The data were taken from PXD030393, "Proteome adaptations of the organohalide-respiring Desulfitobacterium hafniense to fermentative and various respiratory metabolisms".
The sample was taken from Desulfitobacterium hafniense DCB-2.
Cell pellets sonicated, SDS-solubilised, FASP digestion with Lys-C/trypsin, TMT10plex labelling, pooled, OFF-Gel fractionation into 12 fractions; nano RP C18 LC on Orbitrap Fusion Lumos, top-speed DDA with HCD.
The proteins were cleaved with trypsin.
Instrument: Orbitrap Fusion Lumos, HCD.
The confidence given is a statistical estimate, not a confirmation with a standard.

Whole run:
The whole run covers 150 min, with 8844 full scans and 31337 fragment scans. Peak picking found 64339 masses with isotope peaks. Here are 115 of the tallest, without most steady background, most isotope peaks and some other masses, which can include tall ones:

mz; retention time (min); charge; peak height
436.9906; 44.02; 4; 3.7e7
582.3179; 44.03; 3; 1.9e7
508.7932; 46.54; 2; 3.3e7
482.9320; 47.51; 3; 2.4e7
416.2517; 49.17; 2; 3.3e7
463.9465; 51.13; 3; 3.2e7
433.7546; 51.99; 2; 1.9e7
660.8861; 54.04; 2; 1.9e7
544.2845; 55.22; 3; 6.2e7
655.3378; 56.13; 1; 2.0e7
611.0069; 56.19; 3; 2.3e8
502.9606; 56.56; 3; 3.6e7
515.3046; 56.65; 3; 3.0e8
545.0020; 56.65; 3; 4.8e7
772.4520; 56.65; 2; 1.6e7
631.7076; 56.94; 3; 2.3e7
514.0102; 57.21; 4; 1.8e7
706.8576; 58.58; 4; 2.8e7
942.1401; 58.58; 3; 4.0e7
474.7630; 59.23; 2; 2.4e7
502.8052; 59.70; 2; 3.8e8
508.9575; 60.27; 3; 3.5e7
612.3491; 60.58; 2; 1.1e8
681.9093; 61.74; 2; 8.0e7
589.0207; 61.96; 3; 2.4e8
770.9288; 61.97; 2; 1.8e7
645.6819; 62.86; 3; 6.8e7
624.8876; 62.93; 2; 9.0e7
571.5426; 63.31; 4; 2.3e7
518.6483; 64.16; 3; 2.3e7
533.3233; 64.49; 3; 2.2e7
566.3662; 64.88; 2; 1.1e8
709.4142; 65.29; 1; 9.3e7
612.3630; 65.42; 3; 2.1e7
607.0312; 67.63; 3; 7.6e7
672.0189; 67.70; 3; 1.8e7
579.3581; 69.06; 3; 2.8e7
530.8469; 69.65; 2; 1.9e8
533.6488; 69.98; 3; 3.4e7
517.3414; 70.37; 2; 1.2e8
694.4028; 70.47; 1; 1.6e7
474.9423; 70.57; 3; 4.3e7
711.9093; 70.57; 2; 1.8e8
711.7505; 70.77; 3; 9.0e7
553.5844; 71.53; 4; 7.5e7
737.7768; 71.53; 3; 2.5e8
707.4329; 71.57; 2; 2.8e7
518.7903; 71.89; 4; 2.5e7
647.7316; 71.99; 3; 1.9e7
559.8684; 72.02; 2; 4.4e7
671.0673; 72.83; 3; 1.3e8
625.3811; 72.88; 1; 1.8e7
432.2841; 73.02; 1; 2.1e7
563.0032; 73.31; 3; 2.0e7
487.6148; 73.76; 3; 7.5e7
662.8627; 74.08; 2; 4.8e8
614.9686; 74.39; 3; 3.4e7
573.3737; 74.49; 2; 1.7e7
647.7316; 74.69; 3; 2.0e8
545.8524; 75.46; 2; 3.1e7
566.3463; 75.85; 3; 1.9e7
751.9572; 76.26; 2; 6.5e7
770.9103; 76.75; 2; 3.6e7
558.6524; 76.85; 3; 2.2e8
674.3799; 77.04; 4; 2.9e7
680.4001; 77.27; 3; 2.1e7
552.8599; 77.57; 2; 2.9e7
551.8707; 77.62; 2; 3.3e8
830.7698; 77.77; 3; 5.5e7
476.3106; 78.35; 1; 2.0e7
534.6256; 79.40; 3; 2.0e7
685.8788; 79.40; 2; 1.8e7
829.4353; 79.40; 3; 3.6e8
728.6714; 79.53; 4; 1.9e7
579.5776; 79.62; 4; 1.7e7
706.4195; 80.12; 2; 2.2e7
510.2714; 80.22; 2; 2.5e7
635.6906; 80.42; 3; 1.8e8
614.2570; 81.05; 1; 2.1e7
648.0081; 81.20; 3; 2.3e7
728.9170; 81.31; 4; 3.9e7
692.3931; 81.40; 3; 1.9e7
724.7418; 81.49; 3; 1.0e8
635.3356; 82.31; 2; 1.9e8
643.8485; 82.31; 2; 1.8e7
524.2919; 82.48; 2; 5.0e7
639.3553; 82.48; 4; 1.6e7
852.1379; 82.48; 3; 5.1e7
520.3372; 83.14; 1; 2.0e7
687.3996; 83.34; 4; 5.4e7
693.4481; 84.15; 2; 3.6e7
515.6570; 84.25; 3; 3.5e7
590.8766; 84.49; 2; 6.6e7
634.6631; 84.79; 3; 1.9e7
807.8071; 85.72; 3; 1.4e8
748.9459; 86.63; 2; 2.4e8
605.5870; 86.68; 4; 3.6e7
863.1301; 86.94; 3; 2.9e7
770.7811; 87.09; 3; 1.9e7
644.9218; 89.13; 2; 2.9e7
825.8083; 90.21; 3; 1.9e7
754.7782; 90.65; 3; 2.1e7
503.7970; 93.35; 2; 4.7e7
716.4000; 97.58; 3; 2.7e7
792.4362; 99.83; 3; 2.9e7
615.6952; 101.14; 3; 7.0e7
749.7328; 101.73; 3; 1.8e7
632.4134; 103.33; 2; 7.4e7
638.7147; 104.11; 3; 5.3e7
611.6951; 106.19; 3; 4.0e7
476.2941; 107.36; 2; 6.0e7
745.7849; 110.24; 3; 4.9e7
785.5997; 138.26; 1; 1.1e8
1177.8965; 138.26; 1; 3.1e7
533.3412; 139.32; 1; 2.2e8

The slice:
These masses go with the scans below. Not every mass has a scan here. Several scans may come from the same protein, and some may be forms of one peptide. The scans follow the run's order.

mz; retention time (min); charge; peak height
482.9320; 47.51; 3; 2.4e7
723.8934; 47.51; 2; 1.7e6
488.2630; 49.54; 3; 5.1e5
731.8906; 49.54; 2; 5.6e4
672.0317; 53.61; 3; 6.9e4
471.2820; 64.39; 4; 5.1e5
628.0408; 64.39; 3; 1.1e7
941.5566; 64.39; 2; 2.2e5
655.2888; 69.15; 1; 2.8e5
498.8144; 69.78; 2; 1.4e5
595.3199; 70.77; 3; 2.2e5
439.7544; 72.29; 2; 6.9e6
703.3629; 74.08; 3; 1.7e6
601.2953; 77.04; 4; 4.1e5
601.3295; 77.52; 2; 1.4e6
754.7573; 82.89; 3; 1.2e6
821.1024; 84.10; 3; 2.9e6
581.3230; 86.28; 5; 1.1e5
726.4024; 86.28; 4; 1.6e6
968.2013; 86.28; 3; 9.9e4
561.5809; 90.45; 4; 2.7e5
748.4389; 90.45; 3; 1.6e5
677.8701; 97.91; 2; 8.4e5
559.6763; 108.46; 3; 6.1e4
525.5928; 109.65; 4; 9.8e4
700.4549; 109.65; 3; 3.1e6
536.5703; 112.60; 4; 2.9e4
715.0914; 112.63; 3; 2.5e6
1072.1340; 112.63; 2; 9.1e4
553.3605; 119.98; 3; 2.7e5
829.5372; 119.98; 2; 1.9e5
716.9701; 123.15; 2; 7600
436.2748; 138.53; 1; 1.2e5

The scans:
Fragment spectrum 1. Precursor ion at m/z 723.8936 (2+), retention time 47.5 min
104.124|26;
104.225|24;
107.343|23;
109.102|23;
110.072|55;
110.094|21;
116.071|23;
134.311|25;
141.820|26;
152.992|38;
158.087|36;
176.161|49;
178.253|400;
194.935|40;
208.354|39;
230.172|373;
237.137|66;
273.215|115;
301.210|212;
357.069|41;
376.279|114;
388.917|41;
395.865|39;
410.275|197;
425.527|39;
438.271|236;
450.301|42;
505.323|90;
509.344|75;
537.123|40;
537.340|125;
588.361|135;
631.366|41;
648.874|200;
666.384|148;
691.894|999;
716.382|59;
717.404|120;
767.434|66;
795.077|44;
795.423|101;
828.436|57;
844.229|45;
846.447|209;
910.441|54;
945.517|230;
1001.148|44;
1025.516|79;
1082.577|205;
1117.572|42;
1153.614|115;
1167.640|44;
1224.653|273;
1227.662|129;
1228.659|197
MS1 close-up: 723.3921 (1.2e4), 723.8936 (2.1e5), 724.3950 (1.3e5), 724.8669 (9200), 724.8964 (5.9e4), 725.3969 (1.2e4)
Putative peptide: (tmt)-AHVEEM(ox)EK(tmt), confident
From: DNA gyrase subunit A (gyrA, B8FXX1)
Fragment matches:
prec-64^2 691.894
tag ion 230.172
b2 438.271
y6-64 945.517
b1 301.210
y5-64 846.447
y7-64 1082.577
a2 410.275
b4 666.384
y3-64 588.361
b3 537.340
y4-64 717.404
a1 273.215
y1 376.279
b5 795.423
y2 505.323
a3 509.344
a5 767.434
imm H 110.072
y5 910.441

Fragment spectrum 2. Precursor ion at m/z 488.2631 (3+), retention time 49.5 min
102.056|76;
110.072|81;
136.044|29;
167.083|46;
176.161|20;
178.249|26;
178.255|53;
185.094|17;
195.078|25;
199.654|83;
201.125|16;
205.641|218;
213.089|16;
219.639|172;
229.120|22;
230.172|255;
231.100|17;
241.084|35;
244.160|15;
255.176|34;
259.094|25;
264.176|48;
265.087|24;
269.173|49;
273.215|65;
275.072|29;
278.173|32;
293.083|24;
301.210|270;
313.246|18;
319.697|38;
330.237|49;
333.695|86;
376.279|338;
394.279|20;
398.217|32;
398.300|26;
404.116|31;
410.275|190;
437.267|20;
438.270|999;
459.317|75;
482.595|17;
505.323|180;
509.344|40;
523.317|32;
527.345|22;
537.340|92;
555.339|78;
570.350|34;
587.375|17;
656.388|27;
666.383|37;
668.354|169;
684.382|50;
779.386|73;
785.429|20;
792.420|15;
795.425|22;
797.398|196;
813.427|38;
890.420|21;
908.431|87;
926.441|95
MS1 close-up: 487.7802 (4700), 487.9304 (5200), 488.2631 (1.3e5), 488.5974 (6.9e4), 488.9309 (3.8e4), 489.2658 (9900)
Compared with scan 1, this peptide measures about 15.99 Da heavier. Shared peaks include scan 1's b1, b2, b3, b4, b5, y1 and y2. Moved by the same mass: scan 1's y5 to 926.441.
Putative peptide: (tmt)-AHVEEM(diox)EK(tmt), probable
From: DNA gyrase subunit A (gyrA, B8FXX1)
Fragment matches:
b2 438.270
y1 376.279
b1 301.210
tag ion 230.172
y4 797.398
a2 410.275
y2 505.323
b2^2 219.639
y3 668.354
y5 926.441
b3 537.340
y5-18 908.431
b4^2 333.695
imm H 110.072
imm E 102.056
y4-18 779.386
a1 273.215
b3^2 269.173
a3 509.344
b4 666.383
int. EE-18 241.084
b5^2 398.217
int. EM(diox)-18 275.072
int. EE 259.094
int. EM(diox)-28 265.087
int. EM(diox) 293.083
int. VE 229.120
b5 795.425
int. EE-28 231.100
int. VE-28 201.125
y2-18^2 244.160

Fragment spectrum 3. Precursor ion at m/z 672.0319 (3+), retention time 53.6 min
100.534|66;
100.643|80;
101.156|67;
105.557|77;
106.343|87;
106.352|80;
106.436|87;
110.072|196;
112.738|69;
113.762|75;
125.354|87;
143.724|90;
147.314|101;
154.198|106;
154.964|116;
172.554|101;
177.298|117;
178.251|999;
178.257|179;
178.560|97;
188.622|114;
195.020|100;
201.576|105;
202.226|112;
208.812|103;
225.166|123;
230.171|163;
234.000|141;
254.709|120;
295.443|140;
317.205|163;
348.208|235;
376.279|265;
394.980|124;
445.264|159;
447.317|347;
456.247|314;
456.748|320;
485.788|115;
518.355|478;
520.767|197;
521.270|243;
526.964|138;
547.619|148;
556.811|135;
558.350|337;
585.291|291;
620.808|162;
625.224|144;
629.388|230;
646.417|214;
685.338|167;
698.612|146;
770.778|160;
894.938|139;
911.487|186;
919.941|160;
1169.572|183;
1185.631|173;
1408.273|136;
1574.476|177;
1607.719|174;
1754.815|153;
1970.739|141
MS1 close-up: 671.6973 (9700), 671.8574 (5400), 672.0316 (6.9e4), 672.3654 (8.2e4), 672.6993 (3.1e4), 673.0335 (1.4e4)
Putative peptide: (tmt)-SQIHTDEEAQQAAK(tmt), confident
From: Lysine--tRNA ligase (lysS, B8FZE8)
Fragment matches:
y3 518.355
y2 447.317
b3 558.350
b6^2+i 456.748
b6^2 456.247
b8^2 585.291
y1 376.279
b7^2+i 521.270
b4^2 348.208
y4-17 629.388
y4 646.417
b7^2 520.767
imm H 110.072
b6 911.487
b8 1169.572
b1 317.205
tag ion 230.171
b9^2 620.808
b2 445.264

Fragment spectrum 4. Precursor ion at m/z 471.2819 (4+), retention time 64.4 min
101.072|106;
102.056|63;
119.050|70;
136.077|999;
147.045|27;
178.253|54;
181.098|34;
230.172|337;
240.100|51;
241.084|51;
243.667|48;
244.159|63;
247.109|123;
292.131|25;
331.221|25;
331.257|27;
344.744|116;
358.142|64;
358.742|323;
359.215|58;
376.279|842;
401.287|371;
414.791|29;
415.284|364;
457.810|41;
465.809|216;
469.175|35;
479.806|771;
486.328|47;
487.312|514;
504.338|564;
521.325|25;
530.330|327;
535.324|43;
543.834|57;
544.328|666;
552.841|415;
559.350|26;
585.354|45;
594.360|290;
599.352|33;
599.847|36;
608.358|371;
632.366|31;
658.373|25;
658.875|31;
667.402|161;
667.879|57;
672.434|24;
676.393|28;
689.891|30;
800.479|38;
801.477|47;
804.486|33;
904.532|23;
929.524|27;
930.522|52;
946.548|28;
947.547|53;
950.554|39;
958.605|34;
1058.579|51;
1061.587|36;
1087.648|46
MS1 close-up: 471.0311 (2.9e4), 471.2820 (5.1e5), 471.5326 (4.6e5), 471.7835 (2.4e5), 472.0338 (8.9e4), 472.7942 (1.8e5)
Putative peptide: (tmt)-EK(tmt)IEEQYQK(tmt), confident
From: DNA gyrase subunit A (gyrA, B8FXX1)
Fragment matches:
imm Y 136.077
y1 376.279
b4^2 479.806
b5^2 544.328
y2 504.338
y2-17 487.312
b6^2 608.358
b3^2 415.284
tag ion 230.172
b2^2 358.742
y3 667.402
imm Q 101.072
y2-17^2 244.159
imm E 102.056
b1 359.215
y2-18 486.328
b5 1087.648
b5-18^2 535.324
b6-17^2 599.847
b4 958.605
b6-18^2 599.352
b7^2 689.891
a1 331.221
int. QY 292.131

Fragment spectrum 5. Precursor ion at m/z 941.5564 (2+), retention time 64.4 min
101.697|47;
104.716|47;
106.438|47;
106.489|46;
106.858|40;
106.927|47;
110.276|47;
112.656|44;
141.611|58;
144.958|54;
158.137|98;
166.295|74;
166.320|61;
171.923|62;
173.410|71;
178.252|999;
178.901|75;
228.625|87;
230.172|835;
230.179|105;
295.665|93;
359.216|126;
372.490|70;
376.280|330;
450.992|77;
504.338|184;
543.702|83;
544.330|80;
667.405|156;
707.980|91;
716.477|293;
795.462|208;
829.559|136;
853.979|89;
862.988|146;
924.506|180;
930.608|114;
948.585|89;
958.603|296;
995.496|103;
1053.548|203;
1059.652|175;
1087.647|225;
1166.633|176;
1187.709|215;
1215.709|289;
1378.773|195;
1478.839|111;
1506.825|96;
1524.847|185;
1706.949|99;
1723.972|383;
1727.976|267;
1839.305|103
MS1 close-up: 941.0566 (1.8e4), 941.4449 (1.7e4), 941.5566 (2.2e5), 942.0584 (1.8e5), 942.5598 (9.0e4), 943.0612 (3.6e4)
Same neutral mass as scan 4, at another charge and at about the same time. Shared peaks include that scan's b1, b4, b5, b5^2, y1, y2 and y3.
Putative peptide: (tmt)-EK(tmt)IEEQYQK(tmt), confident
From: DNA gyrase subunit A (gyrA, B8FXX1)
Fragment matches:
tag ion 230.172
y1 376.280
b4 958.603
b2 716.477
b6 1215.709
b5 1087.647
a6 1187.709
y4 795.462
y6 1053.548
b7 1378.773
y2 504.338
y5 924.506
y7 1166.633
a5 1059.652
y3 667.405
b3 829.559
b1 359.216
a4 930.608
a8 1478.839
b8 1506.825
b5^2 544.330

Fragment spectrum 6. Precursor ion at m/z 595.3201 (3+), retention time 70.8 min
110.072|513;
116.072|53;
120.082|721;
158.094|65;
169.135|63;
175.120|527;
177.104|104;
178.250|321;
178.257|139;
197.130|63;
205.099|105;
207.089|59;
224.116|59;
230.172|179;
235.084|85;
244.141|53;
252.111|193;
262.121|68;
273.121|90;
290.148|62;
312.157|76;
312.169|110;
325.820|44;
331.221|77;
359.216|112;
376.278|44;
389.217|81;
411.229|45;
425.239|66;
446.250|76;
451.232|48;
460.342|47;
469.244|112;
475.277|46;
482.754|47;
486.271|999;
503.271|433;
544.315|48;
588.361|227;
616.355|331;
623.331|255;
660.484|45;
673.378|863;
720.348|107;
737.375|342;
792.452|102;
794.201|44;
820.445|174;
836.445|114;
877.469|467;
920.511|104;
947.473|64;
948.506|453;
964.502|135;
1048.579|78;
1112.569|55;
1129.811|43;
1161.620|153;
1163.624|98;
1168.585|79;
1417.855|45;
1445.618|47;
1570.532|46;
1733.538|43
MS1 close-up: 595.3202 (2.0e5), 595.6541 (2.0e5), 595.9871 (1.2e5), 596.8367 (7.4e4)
Putative peptide: (tmt)-ESGIGFGAVNHPVDR, confident
From: Anaerobic ribonucleoside-triphosphate reductase (Dhaf_0351, B8G1P5)
Fragment matches:
y4 486.271
b5 673.378
imm F 120.082
y1 175.120
imm H 110.072
b7 877.469
b8 948.506
b3 503.271
y6 737.375
b4 616.355
y5 623.331
a4 588.361
int. NH 252.111
tag ion 230.172
b6 820.445
b10 1161.620
y9 964.502
y7 836.445
b1 359.216
y4-17 469.244
y5^2 312.169
y6-17 720.348
int. GF 205.099
int. GF-28 177.104
a8 920.511
a6 792.452
y2-17 273.121
y3 389.217
y11 1168.585
a1 331.221
b2 446.250
int. PVD 312.157
int. GFG 262.121
y1-17 158.094
y9-17 947.473
int. PV-28 169.135
int. PV 197.130
y2 290.148
int. NH-28 224.116
y9^2 482.754
a3 475.277

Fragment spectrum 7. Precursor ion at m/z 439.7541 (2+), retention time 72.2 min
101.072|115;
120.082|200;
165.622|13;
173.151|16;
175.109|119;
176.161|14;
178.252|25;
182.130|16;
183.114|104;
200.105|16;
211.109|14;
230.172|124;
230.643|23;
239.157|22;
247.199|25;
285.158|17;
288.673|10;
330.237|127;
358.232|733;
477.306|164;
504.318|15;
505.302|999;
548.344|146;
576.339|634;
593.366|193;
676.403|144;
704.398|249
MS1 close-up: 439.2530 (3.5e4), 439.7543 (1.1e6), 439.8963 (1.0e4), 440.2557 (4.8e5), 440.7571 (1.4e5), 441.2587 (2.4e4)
Putative peptide: none found

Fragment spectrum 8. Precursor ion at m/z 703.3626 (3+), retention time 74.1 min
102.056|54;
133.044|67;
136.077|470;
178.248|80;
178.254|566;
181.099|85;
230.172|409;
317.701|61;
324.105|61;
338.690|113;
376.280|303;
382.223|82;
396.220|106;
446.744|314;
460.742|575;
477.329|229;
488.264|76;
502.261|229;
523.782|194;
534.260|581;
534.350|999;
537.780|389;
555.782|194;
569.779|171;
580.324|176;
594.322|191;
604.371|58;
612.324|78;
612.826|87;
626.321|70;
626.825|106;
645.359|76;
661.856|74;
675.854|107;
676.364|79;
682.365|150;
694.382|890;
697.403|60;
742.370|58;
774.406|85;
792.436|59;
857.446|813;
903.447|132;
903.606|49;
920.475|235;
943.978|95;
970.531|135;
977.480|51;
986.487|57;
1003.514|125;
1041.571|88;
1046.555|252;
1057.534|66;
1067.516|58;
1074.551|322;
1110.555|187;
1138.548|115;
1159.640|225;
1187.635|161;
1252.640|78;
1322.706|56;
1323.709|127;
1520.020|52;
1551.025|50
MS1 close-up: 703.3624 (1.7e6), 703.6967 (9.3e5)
Putative peptide: (tmt)-RFEEEM(ox)ALYC(cam)GTK(tmt), confident
From: Glutamine--scyllo-inositol transaminase (Dhaf_4493, B8FWJ6)
Fragment matches:
y3 534.350
y4 694.382
y5 857.446
b6^2 534.260
b5^2 460.742
imm Y 136.077
tag ion 230.172
b7-64 1074.551
y1 376.280
b5 920.475
y2 477.329
a7 1110.555
b7^2 569.779
b8-64 1187.635
y6 970.531
b5-17 903.447
b6-64 1003.514
b7 1138.548
y4-18^2 338.690
b8^2+i 626.825
b4^2 396.220
y7 1041.571
b4-17 774.406
b3-17 645.359
b8^2 626.321
imm C(cam) 133.044
int. YC(cam) 324.105
b6 1067.516
imm E 102.056

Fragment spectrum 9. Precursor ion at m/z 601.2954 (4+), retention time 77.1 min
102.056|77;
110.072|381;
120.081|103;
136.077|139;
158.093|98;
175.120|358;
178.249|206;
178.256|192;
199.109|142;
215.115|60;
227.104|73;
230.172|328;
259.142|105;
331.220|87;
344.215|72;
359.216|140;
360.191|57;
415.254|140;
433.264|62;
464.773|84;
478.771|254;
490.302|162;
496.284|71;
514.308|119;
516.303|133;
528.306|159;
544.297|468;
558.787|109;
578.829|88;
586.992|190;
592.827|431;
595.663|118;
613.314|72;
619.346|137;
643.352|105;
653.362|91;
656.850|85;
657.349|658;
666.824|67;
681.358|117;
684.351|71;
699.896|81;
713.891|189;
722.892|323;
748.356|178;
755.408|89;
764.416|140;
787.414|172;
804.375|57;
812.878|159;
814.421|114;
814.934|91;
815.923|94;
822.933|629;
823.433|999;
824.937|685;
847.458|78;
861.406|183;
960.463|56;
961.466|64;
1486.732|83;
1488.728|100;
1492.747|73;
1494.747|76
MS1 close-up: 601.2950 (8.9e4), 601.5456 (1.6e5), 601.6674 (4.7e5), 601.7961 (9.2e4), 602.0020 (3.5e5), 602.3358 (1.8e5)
Putative peptide: (tmt)-NAEHPEYTDRFEAFAYGR, confident
From: Lysine--tRNA ligase (lysS, B8FZE8)
Fragment matches:
b3 544.297
imm H 110.072
y1 175.120
tag ion 230.172
y14^2 861.406
y12^2 748.356
y13^2 812.878
b2 415.254
imm Y 136.077
a3 516.303
b4 681.358
y9^2 558.787
imm F 120.081
y1-17 158.093
a4 653.362
imm E 102.056
b1 344.215
y5 613.314
y6 684.351
y11^2 666.824
y8+i 961.466
y2-17 215.115
y8 960.463

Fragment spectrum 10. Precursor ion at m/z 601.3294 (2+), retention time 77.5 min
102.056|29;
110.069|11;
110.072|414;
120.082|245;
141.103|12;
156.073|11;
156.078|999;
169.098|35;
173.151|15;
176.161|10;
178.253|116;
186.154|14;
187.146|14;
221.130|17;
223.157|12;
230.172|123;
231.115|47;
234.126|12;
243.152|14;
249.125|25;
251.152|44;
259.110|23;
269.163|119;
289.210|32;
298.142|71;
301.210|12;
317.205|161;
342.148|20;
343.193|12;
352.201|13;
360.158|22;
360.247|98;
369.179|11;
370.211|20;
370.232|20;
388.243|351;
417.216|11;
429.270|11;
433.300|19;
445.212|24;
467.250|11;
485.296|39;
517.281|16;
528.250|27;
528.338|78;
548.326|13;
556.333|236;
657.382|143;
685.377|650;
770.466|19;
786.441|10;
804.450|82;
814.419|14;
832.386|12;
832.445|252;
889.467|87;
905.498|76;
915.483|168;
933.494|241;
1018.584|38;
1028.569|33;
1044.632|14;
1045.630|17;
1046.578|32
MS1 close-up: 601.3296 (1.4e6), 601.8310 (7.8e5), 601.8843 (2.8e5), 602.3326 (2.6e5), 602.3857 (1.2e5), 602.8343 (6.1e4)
Putative peptide: (tmt)-SAPAEFTLH, confident
From: Glycine betaine methyltransferase (mtgB, Q24SP7)
Fragment matches:
y1 156.078
b5 685.377
imm H 110.072
b2 388.243
b6 832.445
imm F 120.082
b7 933.494
b4 556.333
b7-18 915.483
b1 317.205
a5 657.382
tag ion 230.172
y2 269.163
a2 360.247
a6 804.450
a4 528.338
a7 905.498
int. PAE 298.142
int. FT-18 231.115
y2-18 251.152
b3 485.296
a8 1018.584
int. AP 169.098
b8-18 1028.569
a1 289.210
b8 1046.578
imm E 102.056
int. FT 249.125
int. PAEF 445.212
b2-18 370.232
y3 370.211
int. FT-28 221.130
y4 517.281
y7 814.419
y3-18 352.201
int. AP-28 141.103
int. APAE 369.179

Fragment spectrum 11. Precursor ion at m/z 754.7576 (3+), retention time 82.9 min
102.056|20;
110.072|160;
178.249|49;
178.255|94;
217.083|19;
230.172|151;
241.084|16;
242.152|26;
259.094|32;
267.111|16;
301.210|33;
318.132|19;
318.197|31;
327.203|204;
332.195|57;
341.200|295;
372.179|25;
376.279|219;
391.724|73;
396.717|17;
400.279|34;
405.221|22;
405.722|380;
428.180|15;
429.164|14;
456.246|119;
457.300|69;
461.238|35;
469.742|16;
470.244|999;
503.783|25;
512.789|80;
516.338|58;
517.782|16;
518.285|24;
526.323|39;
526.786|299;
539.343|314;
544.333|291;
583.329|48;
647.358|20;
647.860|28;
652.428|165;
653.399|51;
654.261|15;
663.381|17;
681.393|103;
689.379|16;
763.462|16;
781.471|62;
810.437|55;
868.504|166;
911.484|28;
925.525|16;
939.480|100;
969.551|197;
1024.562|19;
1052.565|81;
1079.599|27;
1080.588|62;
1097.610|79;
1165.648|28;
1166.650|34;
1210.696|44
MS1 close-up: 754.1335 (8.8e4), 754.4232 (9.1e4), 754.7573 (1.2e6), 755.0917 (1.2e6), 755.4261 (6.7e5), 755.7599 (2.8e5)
Putative peptide: (tmt)-AVGSHEELLQTSEIYK(tmt), confident
From: ABC transporter related (Dhaf_2245, B8FSR5)
Fragment matches:
b7^2 470.244
b6^2 405.722
y2 539.343
b8^2 526.786
b5^2 341.200
b4 544.333
y1 376.279
y6 969.551
y5 868.504
y3 652.428
imm H 110.072
tag ion 230.172
b5 681.393
b7 939.480
b8 1052.565
y7 1097.610
b3 457.300
y4 781.471
y7-17 1080.588
a4 516.338
b5-18^2 332.195
b6 810.437
a5 653.399
b9^2 583.329
y8 1210.696
b4-18 526.323
b7-18^2 461.238
b2 400.279
b9+i 1166.650
b1 301.210
int. EE 259.094
b10^2+i 647.860
a7 911.484
b9 1165.648
y7-18 1079.599
int. LQ 242.152
int. EEL 372.179
b10^2 647.358
imm E 102.056
int. TSE 318.132
int. SE 217.083
b6-18^2 396.717
b5-18 663.381
int. EE-18 241.084
y4-18 763.462
int. HE 267.111
b8-18^2 517.782

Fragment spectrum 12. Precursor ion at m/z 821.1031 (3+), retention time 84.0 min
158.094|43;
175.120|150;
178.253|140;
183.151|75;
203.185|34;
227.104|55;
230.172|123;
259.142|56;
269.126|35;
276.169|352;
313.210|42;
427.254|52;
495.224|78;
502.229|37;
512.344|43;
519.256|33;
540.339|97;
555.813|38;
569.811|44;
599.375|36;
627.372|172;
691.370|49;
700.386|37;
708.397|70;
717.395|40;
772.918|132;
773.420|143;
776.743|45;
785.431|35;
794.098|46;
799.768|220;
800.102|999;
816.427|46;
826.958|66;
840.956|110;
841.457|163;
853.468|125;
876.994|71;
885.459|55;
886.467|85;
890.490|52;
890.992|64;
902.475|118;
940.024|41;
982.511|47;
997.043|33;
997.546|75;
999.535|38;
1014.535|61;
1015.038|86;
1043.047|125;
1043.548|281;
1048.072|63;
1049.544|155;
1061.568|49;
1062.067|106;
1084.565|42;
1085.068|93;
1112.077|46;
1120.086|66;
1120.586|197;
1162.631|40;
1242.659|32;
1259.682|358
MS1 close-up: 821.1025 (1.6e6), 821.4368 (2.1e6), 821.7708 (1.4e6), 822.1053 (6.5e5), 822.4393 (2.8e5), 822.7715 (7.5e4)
Putative peptide: (tmt)-M(ox)GGLSPEERPIFGQVVNETR, confident
From: Phenylalanine--tRNA ligase alpha subunit (pheS, B8G0L8)
Fragment matches:
y11 1259.682
y2 276.169
y19^2+i 1043.548
prec-64^3 799.768
b5-64 627.372
y9 1049.544
y1 175.120
y13^2+i 773.420
y13^2 772.918
b7-64 853.468
y19^2 1043.047
tag ion 230.172
y8 902.475
b4-64 540.339
b18-18^2+i 1085.068
y18^2+i 1015.038
y12^2 708.397
y18^2 1014.535
y2-17 259.142
b3-64 427.254
b5 691.370
b8-64 982.511
y1-17 158.094
b18-18^2 1084.565
y6 717.395
y10 1162.631
y4-17 502.229
y4 519.256
y11-17 1242.659

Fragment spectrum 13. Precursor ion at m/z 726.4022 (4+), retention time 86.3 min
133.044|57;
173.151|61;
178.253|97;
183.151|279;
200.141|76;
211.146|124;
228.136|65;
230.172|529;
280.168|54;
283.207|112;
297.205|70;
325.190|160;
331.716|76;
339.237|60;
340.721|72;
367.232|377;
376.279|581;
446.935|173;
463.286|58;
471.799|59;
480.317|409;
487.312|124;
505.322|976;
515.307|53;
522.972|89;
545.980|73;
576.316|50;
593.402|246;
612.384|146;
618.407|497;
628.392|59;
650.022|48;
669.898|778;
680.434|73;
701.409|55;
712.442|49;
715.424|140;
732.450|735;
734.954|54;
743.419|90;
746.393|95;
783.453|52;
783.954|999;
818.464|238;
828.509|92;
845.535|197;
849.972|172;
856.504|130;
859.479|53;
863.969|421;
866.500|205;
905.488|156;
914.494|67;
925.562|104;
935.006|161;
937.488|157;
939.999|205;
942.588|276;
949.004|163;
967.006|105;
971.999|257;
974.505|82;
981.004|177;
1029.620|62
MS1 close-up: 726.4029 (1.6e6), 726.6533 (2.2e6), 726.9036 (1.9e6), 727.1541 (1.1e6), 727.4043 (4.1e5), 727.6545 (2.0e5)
Putative peptide: (tmt)-HLISADK(tmt)DIDC(cam)M(ox)SPLNLEK(tmt), confident
From: Bifunctional protein FolD (folD, B8FUX8)
Fragment matches:
b10^2 783.954
y2 505.322
b8^2 669.898
y4 732.450
y1 376.279
tag ion 230.172
y3 618.407
b11^2 863.969
b2 480.317
b1 367.232
int. PL-28 183.151
y6 942.588
b13-18^2 971.999
b3 593.402
b6 866.500
y5 845.535
b13^2 981.004
b8^3 446.935
int. PLN 325.190
b12^2 937.488
b7^2 612.384
y4-17 715.424
y2-18 487.312
int. PL 211.146
y6-17 925.562
y5-17 828.509
b10^3 522.972
b4-18^2 331.716
int. LN-28 200.141
b4 680.434
b4^2 340.721
b3^2 297.205
int. LN 228.136
y7 1029.620
a1 339.237
y6^2 471.799
y6-17^2 463.286
imm C(cam) 133.044
int. DK(tmt)DI 701.409
b11^3 576.316

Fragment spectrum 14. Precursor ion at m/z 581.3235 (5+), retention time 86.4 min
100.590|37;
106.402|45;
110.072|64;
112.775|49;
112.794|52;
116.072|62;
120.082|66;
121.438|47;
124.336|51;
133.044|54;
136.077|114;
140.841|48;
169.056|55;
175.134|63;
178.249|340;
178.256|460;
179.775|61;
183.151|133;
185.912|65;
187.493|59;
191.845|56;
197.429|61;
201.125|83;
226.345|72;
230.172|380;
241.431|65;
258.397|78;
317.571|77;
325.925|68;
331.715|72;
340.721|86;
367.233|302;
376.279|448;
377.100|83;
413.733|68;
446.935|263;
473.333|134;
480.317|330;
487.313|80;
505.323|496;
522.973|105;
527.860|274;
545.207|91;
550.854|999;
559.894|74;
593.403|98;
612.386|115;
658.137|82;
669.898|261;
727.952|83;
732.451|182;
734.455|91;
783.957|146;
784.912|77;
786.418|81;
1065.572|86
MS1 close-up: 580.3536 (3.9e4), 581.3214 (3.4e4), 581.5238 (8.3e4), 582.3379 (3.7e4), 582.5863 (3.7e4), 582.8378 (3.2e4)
Same neutral mass as scan 13, in a different charge state and at about the same time. The peaks in common include scan 13's b7^2, b8^2, b8^3, b10^2, b10^3, y1, y2 and y4.
Putative peptide: (tmt)-HLISADK(tmt)DIDC(cam)M(ox)SPLNLEK(tmt), confident
From: Bifunctional protein FolD (folD, B8FUX8)
Fragment matches:
y2 505.323
y1 376.279
tag ion 230.172
b2 480.317
b1 367.233
b8^3 446.935
b8^2 669.898
y4 732.451
b10^2 783.957
b7^2 612.386
b10^3 522.973
b3 593.403
b4^2 340.721
y2-18 487.313
b4-18^2 331.715
imm H 110.072
imm C(cam) 133.044

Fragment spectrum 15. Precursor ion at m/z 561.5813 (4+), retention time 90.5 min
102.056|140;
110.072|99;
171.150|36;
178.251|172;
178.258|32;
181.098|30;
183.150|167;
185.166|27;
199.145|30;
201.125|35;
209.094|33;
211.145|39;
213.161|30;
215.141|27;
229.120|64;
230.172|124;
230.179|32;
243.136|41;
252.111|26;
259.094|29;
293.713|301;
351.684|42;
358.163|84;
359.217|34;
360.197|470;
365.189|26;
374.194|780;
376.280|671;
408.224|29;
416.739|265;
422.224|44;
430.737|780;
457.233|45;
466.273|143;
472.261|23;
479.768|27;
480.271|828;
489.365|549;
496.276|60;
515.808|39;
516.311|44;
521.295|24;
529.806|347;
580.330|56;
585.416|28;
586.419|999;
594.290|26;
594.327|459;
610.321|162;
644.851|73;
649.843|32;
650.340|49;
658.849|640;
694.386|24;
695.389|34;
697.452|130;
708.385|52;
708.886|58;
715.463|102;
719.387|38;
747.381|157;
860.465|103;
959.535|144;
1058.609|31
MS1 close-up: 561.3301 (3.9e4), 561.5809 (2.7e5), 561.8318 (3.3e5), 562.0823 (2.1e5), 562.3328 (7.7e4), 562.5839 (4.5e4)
Putative peptide: (tmt)-EHNHLVVEEVLEPLK(tmt), confident
From: Agmatinase (Dhaf_0178, B8FZG3)
Fragment matches:
y3 586.419
b6^2 480.271
b5^2 430.737
b4^2 374.194
y1 376.280
b9^2 658.849
y2 489.365
b8^2 594.327
b7^2 529.806
y3^2 293.713
int. PL-28 183.150
b3 610.321
b4 747.381
b6 959.535
imm E 102.056
y4-18 697.452
tag ion 230.172
b5 860.465
y4 715.463
imm H 110.072
int. VEE 358.163
int. VE 229.120
b2 496.276
b10^2+i 708.886
b10^2 708.385
b9-17^2 650.340
int. VVEE 457.233
b5-17^2 422.224
int. LE 243.136
int. PL 211.145
a4 719.387
int. VV-28 171.150
int. VE-28 201.125
b1 359.217
b9-18^2 649.843
b7 1058.609
int. LV 213.161
int. VV 199.145
int. EE 259.094
int. LV-28 185.166
int. LE-28 215.141
int. HN 252.111
b4-18^2 365.189
b7-17^2 521.295

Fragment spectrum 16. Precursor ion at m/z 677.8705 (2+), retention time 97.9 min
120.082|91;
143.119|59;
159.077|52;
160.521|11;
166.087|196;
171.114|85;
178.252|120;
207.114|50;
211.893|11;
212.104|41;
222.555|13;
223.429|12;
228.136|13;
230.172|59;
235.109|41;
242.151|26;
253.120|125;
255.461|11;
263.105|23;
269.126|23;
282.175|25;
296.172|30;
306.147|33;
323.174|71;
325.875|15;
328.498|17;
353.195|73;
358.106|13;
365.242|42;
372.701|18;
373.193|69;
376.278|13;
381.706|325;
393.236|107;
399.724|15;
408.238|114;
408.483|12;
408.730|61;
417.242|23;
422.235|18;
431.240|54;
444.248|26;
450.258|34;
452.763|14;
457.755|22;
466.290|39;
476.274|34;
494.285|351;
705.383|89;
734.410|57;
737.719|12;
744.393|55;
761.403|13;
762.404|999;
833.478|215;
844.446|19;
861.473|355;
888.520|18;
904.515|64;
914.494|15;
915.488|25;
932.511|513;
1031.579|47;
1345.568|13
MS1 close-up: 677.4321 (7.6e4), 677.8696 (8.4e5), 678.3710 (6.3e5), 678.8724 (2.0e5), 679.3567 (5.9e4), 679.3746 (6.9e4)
Putative peptide: (tmt)-YTPNGVAVASF, confident
From: Single-stranded DNA-binding protein (Dhaf_4935, B8G0J3)
Fragment matches:
b5 762.404
b7 932.511
b6 861.473
b2 494.285
a6 833.478
y1 166.087
y2 253.120
b1 393.236
imm F 120.082
b4 705.383
int. VA 171.114
a7 904.515
tag ion 230.172
int. VA-28 143.119
a5 734.410
b5-18 744.393
int. AS 159.077
b8 1031.579
a1 365.242
int. PN 212.104
y2-18 235.109
a2 466.290
b2-18 476.274
y3-18 306.147
int. AVA 242.151
b7-17 915.488
int. PNG 269.126
b6-17 844.446
b7-18 914.494
int. GVA 228.136

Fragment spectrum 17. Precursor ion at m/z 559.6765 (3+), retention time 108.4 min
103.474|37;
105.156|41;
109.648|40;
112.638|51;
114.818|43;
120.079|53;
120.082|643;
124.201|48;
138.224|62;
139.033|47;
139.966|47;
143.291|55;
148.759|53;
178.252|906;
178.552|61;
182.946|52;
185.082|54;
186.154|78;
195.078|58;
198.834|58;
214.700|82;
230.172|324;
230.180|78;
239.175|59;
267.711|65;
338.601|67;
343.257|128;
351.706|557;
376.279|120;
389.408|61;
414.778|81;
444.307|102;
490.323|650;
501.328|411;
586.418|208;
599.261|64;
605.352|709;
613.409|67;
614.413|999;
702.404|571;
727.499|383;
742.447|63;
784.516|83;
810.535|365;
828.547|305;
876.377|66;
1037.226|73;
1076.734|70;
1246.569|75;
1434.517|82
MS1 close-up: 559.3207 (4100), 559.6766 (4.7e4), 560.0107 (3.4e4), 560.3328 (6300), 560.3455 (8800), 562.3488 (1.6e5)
Putative peptide: none found

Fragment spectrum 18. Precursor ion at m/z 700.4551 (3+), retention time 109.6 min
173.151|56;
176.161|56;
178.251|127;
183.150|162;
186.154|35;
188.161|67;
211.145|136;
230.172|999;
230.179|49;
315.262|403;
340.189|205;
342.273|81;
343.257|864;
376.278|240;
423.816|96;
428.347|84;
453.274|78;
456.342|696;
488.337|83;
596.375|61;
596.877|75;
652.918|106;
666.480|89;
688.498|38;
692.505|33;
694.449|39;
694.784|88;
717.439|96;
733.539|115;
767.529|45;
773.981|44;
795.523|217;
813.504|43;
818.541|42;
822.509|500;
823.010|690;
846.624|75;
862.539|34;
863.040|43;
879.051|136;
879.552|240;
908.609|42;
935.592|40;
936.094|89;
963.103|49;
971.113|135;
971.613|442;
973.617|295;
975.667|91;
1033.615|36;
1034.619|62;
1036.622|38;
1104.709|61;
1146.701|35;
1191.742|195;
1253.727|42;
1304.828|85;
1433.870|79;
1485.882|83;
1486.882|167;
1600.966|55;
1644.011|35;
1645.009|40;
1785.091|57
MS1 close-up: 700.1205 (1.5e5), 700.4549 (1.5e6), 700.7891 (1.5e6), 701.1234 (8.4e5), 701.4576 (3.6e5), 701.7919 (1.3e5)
Putative peptide: (tmt)-ILPIEISEELK(tmt)K(tmt), confident
From: DNA gyrase subunit A (gyrA, B8FXX1)
Fragment matches:
tag ion 230.172
b1 343.257
b2 456.342
y10^2+i 823.010
y10^2 822.509
a1 315.262
y1 376.278
y11^2+i 879.552
b5 795.523
int. PIE 340.189
y6 1191.742
int. LP-28 183.150
y11^2 879.051
int. LP 211.145
y2 733.539
y7^2 652.918
y8^2 717.439
y3^2 423.816
y4 975.667
b4 666.480
prec-17^3 694.784
y7 1304.828
a2 428.347
y4^2 488.337
y8 1433.870
int. LPIE 453.274
y3 846.624
y6^2+i 596.877
y5 1104.709
y6^2 596.375
a5 767.529
y9^2 773.981
b11^2+i 863.040
y10-18^2 813.504
b6 908.609
b9 1253.727
y10+i 1645.009
prec-18^3 694.449
y10 1644.011
b11^2 862.539

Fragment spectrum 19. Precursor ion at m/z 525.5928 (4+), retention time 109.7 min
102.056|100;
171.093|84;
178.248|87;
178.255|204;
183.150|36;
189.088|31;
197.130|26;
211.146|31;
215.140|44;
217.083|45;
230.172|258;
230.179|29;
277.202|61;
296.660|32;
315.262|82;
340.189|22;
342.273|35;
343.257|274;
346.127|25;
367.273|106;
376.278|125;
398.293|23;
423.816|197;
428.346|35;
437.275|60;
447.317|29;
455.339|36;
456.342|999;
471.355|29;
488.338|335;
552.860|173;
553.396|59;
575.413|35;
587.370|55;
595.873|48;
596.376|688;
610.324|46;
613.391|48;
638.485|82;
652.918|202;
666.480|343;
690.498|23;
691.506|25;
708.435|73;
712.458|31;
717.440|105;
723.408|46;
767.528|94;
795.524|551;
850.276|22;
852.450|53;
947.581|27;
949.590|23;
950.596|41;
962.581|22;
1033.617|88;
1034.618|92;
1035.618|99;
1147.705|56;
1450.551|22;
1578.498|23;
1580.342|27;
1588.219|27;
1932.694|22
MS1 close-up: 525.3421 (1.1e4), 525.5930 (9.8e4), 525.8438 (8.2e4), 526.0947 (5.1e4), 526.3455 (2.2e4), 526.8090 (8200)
The same neutral mass as scan 18, in a different charge state and at about the same time. Recurring here: that scan's b4, b5, y1, y3^2, y4^2, y6^2, y7^2 and y8^2.
Putative peptide: (tmt)-ILPIEISEELK(tmt)K(tmt), confident
From: DNA gyrase subunit A (gyrA, B8FXX1)
Fragment matches:
b2 456.342
y6^2 596.376
b5 795.524
b4 666.480
y4^2 488.338
b1 343.257
tag ion 230.172
y7^2 652.918
y3^2 423.816
y5^2 552.860
y1 376.278
y2^2 367.273
y8^2 717.440
imm E 102.056
a5 767.528
a4 638.485
a1 315.262
y8-18^2 708.435
b3 553.396
y6-18^2 587.370
int. SE 217.083
int. LP-28 183.150
a2 428.346
int. SE-28 189.088
int. LP 211.146
int. LK(tmt) 471.355
int. SEE 346.127
int. PIE 340.189

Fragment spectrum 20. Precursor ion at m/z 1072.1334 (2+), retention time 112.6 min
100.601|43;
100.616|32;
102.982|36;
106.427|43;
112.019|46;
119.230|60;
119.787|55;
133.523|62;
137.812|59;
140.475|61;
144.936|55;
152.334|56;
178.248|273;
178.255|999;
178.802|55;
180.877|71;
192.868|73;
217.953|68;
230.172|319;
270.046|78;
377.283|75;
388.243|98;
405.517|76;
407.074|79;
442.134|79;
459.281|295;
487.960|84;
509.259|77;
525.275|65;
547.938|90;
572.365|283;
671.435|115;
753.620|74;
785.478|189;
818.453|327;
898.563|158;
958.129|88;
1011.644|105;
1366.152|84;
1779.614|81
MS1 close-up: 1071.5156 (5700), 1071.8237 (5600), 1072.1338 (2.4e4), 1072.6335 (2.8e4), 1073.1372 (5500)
Putative peptide: (tmt)-GTALVNLLSINPSEEK(tmt), confident
From: DNA gyrase subunit A (gyrA, B8FXX1)
Fragment matches:
y5 818.453
tag ion 230.172
b3 459.281
b4 572.365
b6 785.478
b7 898.563
b5 671.435
b8 1011.644
b2 388.243

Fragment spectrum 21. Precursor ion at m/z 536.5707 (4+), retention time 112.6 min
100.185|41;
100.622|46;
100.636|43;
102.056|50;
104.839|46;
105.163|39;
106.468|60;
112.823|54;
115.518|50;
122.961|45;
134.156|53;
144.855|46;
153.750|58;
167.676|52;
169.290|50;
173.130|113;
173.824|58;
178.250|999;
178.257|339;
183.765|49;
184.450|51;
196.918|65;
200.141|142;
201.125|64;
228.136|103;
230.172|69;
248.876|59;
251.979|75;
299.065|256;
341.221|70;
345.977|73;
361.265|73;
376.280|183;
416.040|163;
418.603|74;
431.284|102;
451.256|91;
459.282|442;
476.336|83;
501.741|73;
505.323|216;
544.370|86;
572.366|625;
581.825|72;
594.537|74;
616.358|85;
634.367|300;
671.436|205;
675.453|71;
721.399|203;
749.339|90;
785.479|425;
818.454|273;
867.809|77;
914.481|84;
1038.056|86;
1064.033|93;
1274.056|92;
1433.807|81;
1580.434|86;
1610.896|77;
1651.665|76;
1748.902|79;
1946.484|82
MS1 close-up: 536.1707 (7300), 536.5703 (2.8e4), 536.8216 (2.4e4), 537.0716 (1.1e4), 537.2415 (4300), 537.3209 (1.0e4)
The same neutral mass as scan 20, in a different charge state and at about the same time. The peaks in common include scan 20's b3, b4, b5, b6 and y5.
Putative peptide: (tmt)-GTALVNLLSINPSEEK(tmt), confident
From: DNA gyrase subunit A (gyrA, B8FXX1)
Fragment matches:
b4 572.366
b3 459.282
b6 785.479
y3 634.367
y5 818.454
y2 505.323
b5 671.436
y4 721.399
y1 376.280
a3 431.284
a4 544.370
y3-18 616.358
y6-18 914.481
int. NLL 341.221
tag ion 230.172
imm E 102.056

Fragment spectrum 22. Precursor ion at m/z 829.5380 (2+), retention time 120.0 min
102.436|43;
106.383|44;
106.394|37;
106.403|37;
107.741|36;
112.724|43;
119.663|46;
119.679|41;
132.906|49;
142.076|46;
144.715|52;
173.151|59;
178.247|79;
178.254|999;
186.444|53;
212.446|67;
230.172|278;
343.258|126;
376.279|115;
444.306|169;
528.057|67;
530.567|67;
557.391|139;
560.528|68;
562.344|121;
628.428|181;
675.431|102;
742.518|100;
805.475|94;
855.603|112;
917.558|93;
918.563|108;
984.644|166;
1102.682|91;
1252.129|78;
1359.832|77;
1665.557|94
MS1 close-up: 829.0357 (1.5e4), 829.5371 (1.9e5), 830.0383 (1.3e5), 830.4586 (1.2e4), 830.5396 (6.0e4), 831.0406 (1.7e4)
Putative peptide: (tmt)-LTLALIEIGEK(tmt), confident
From: DUF3893 domain-containing protein (Dhaf_0647, B8FVS6)
Fragment matches:
tag ion 230.172
b4 628.428
b2 444.306
b3 557.391
b1 343.258
y3 562.344
y1 376.279
y6+i 918.563
y4 675.431
y6 917.558

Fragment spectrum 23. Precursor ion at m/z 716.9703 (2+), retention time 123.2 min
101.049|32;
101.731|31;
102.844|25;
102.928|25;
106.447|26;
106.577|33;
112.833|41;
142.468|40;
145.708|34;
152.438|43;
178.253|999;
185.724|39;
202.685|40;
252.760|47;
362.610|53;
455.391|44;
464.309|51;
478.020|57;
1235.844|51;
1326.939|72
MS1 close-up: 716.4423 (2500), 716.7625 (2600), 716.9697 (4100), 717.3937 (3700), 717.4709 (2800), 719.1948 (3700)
Putative peptide: no confident match

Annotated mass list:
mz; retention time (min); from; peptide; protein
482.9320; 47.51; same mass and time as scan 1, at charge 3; (tmt)-AHVEEM(ox)EK(tmt); gyrA
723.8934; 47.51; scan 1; (tmt)-AHVEEM(ox)EK(tmt); gyrA
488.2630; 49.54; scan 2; (tmt)-AHVEEM(diox)EK(tmt); gyrA
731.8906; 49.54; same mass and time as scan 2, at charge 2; (tmt)-AHVEEM(diox)EK(tmt); gyrA
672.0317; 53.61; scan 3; (tmt)-SQIHTDEEAQQAAK(tmt); lysS
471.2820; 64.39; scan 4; (tmt)-EK(tmt)IEEQYQK(tmt); gyrA
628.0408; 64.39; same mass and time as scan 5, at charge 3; (tmt)-EK(tmt)IEEQYQK(tmt); gyrA
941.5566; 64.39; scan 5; (tmt)-EK(tmt)IEEQYQK(tmt); gyrA
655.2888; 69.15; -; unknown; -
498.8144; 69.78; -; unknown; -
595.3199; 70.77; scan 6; (tmt)-ESGIGFGAVNHPVDR; Anaerobic ribonucleoside-triphosphate reductase (B8G1P5)
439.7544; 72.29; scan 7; unknown; -
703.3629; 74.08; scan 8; (tmt)-RFEEEM(ox)ALYC(cam)GTK(tmt); Glutamine--scyllo-inositol transaminase (B8FWJ6)
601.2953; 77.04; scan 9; (tmt)-NAEHPEYTDRFEAFAYGR; lysS
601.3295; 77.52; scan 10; (tmt)-SAPAEFTLH; mtgB
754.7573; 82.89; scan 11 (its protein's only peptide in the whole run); (tmt)-AVGSHEELLQTSEIYK(tmt); ABC transporter related (B8FSR5) (rests on one peptide)
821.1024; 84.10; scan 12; (tmt)-M(ox)GGLSPEERPIFGQVVNETR; pheS
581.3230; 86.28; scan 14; (tmt)-HLISADK(tmt)DIDC(cam)M(ox)SPLNLEK(tmt); folD
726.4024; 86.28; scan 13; (tmt)-HLISADK(tmt)DIDC(cam)M(ox)SPLNLEK(tmt); folD
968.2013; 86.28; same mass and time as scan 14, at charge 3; (tmt)-HLISADK(tmt)DIDC(cam)M(ox)SPLNLEK(tmt); folD
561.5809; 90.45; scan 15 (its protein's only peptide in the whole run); (tmt)-EHNHLVVEEVLEPLK(tmt); Agmatinase (B8FZG3) (rests on one peptide)
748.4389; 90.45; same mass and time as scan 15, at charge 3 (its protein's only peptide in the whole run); (tmt)-EHNHLVVEEVLEPLK(tmt); Agmatinase (B8FZG3) (rests on one peptide)
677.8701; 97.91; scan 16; (tmt)-YTPNGVAVASF; Single-stranded DNA-binding protein (B8G0J3)
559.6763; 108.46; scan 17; unknown; -
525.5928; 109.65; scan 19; (tmt)-ILPIEISEELK(tmt)K(tmt); gyrA
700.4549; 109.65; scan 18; (tmt)-ILPIEISEELK(tmt)K(tmt); gyrA
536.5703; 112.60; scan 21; (tmt)-GTALVNLLSINPSEEK(tmt); gyrA
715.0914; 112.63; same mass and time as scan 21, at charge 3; (tmt)-GTALVNLLSINPSEEK(tmt); gyrA
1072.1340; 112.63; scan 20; (tmt)-GTALVNLLSINPSEEK(tmt); gyrA
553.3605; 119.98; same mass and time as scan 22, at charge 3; (tmt)-LTLALIEIGEK(tmt); DUF3893 domain-containing protein (B8FVS6)
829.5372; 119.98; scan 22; (tmt)-LTLALIEIGEK(tmt); DUF3893 domain-containing protein (B8FVS6)
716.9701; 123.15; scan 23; unknown; -
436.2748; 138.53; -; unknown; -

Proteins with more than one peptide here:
- Scans 1, 2, 4, 5, 18, 19, 20 and 21: 4 peptides of DNA gyrase subunit A (gyrA, B8FXX1). These scans cover residues 10-21, 248-255, 440-448 and 584-599 of its 828 residues.
- Scans 3 and 9: 2 peptides of Lysine--tRNA ligase (lysS, B8FZE8). These scans cover residues 324-337 and 385-402 of its 488 residues.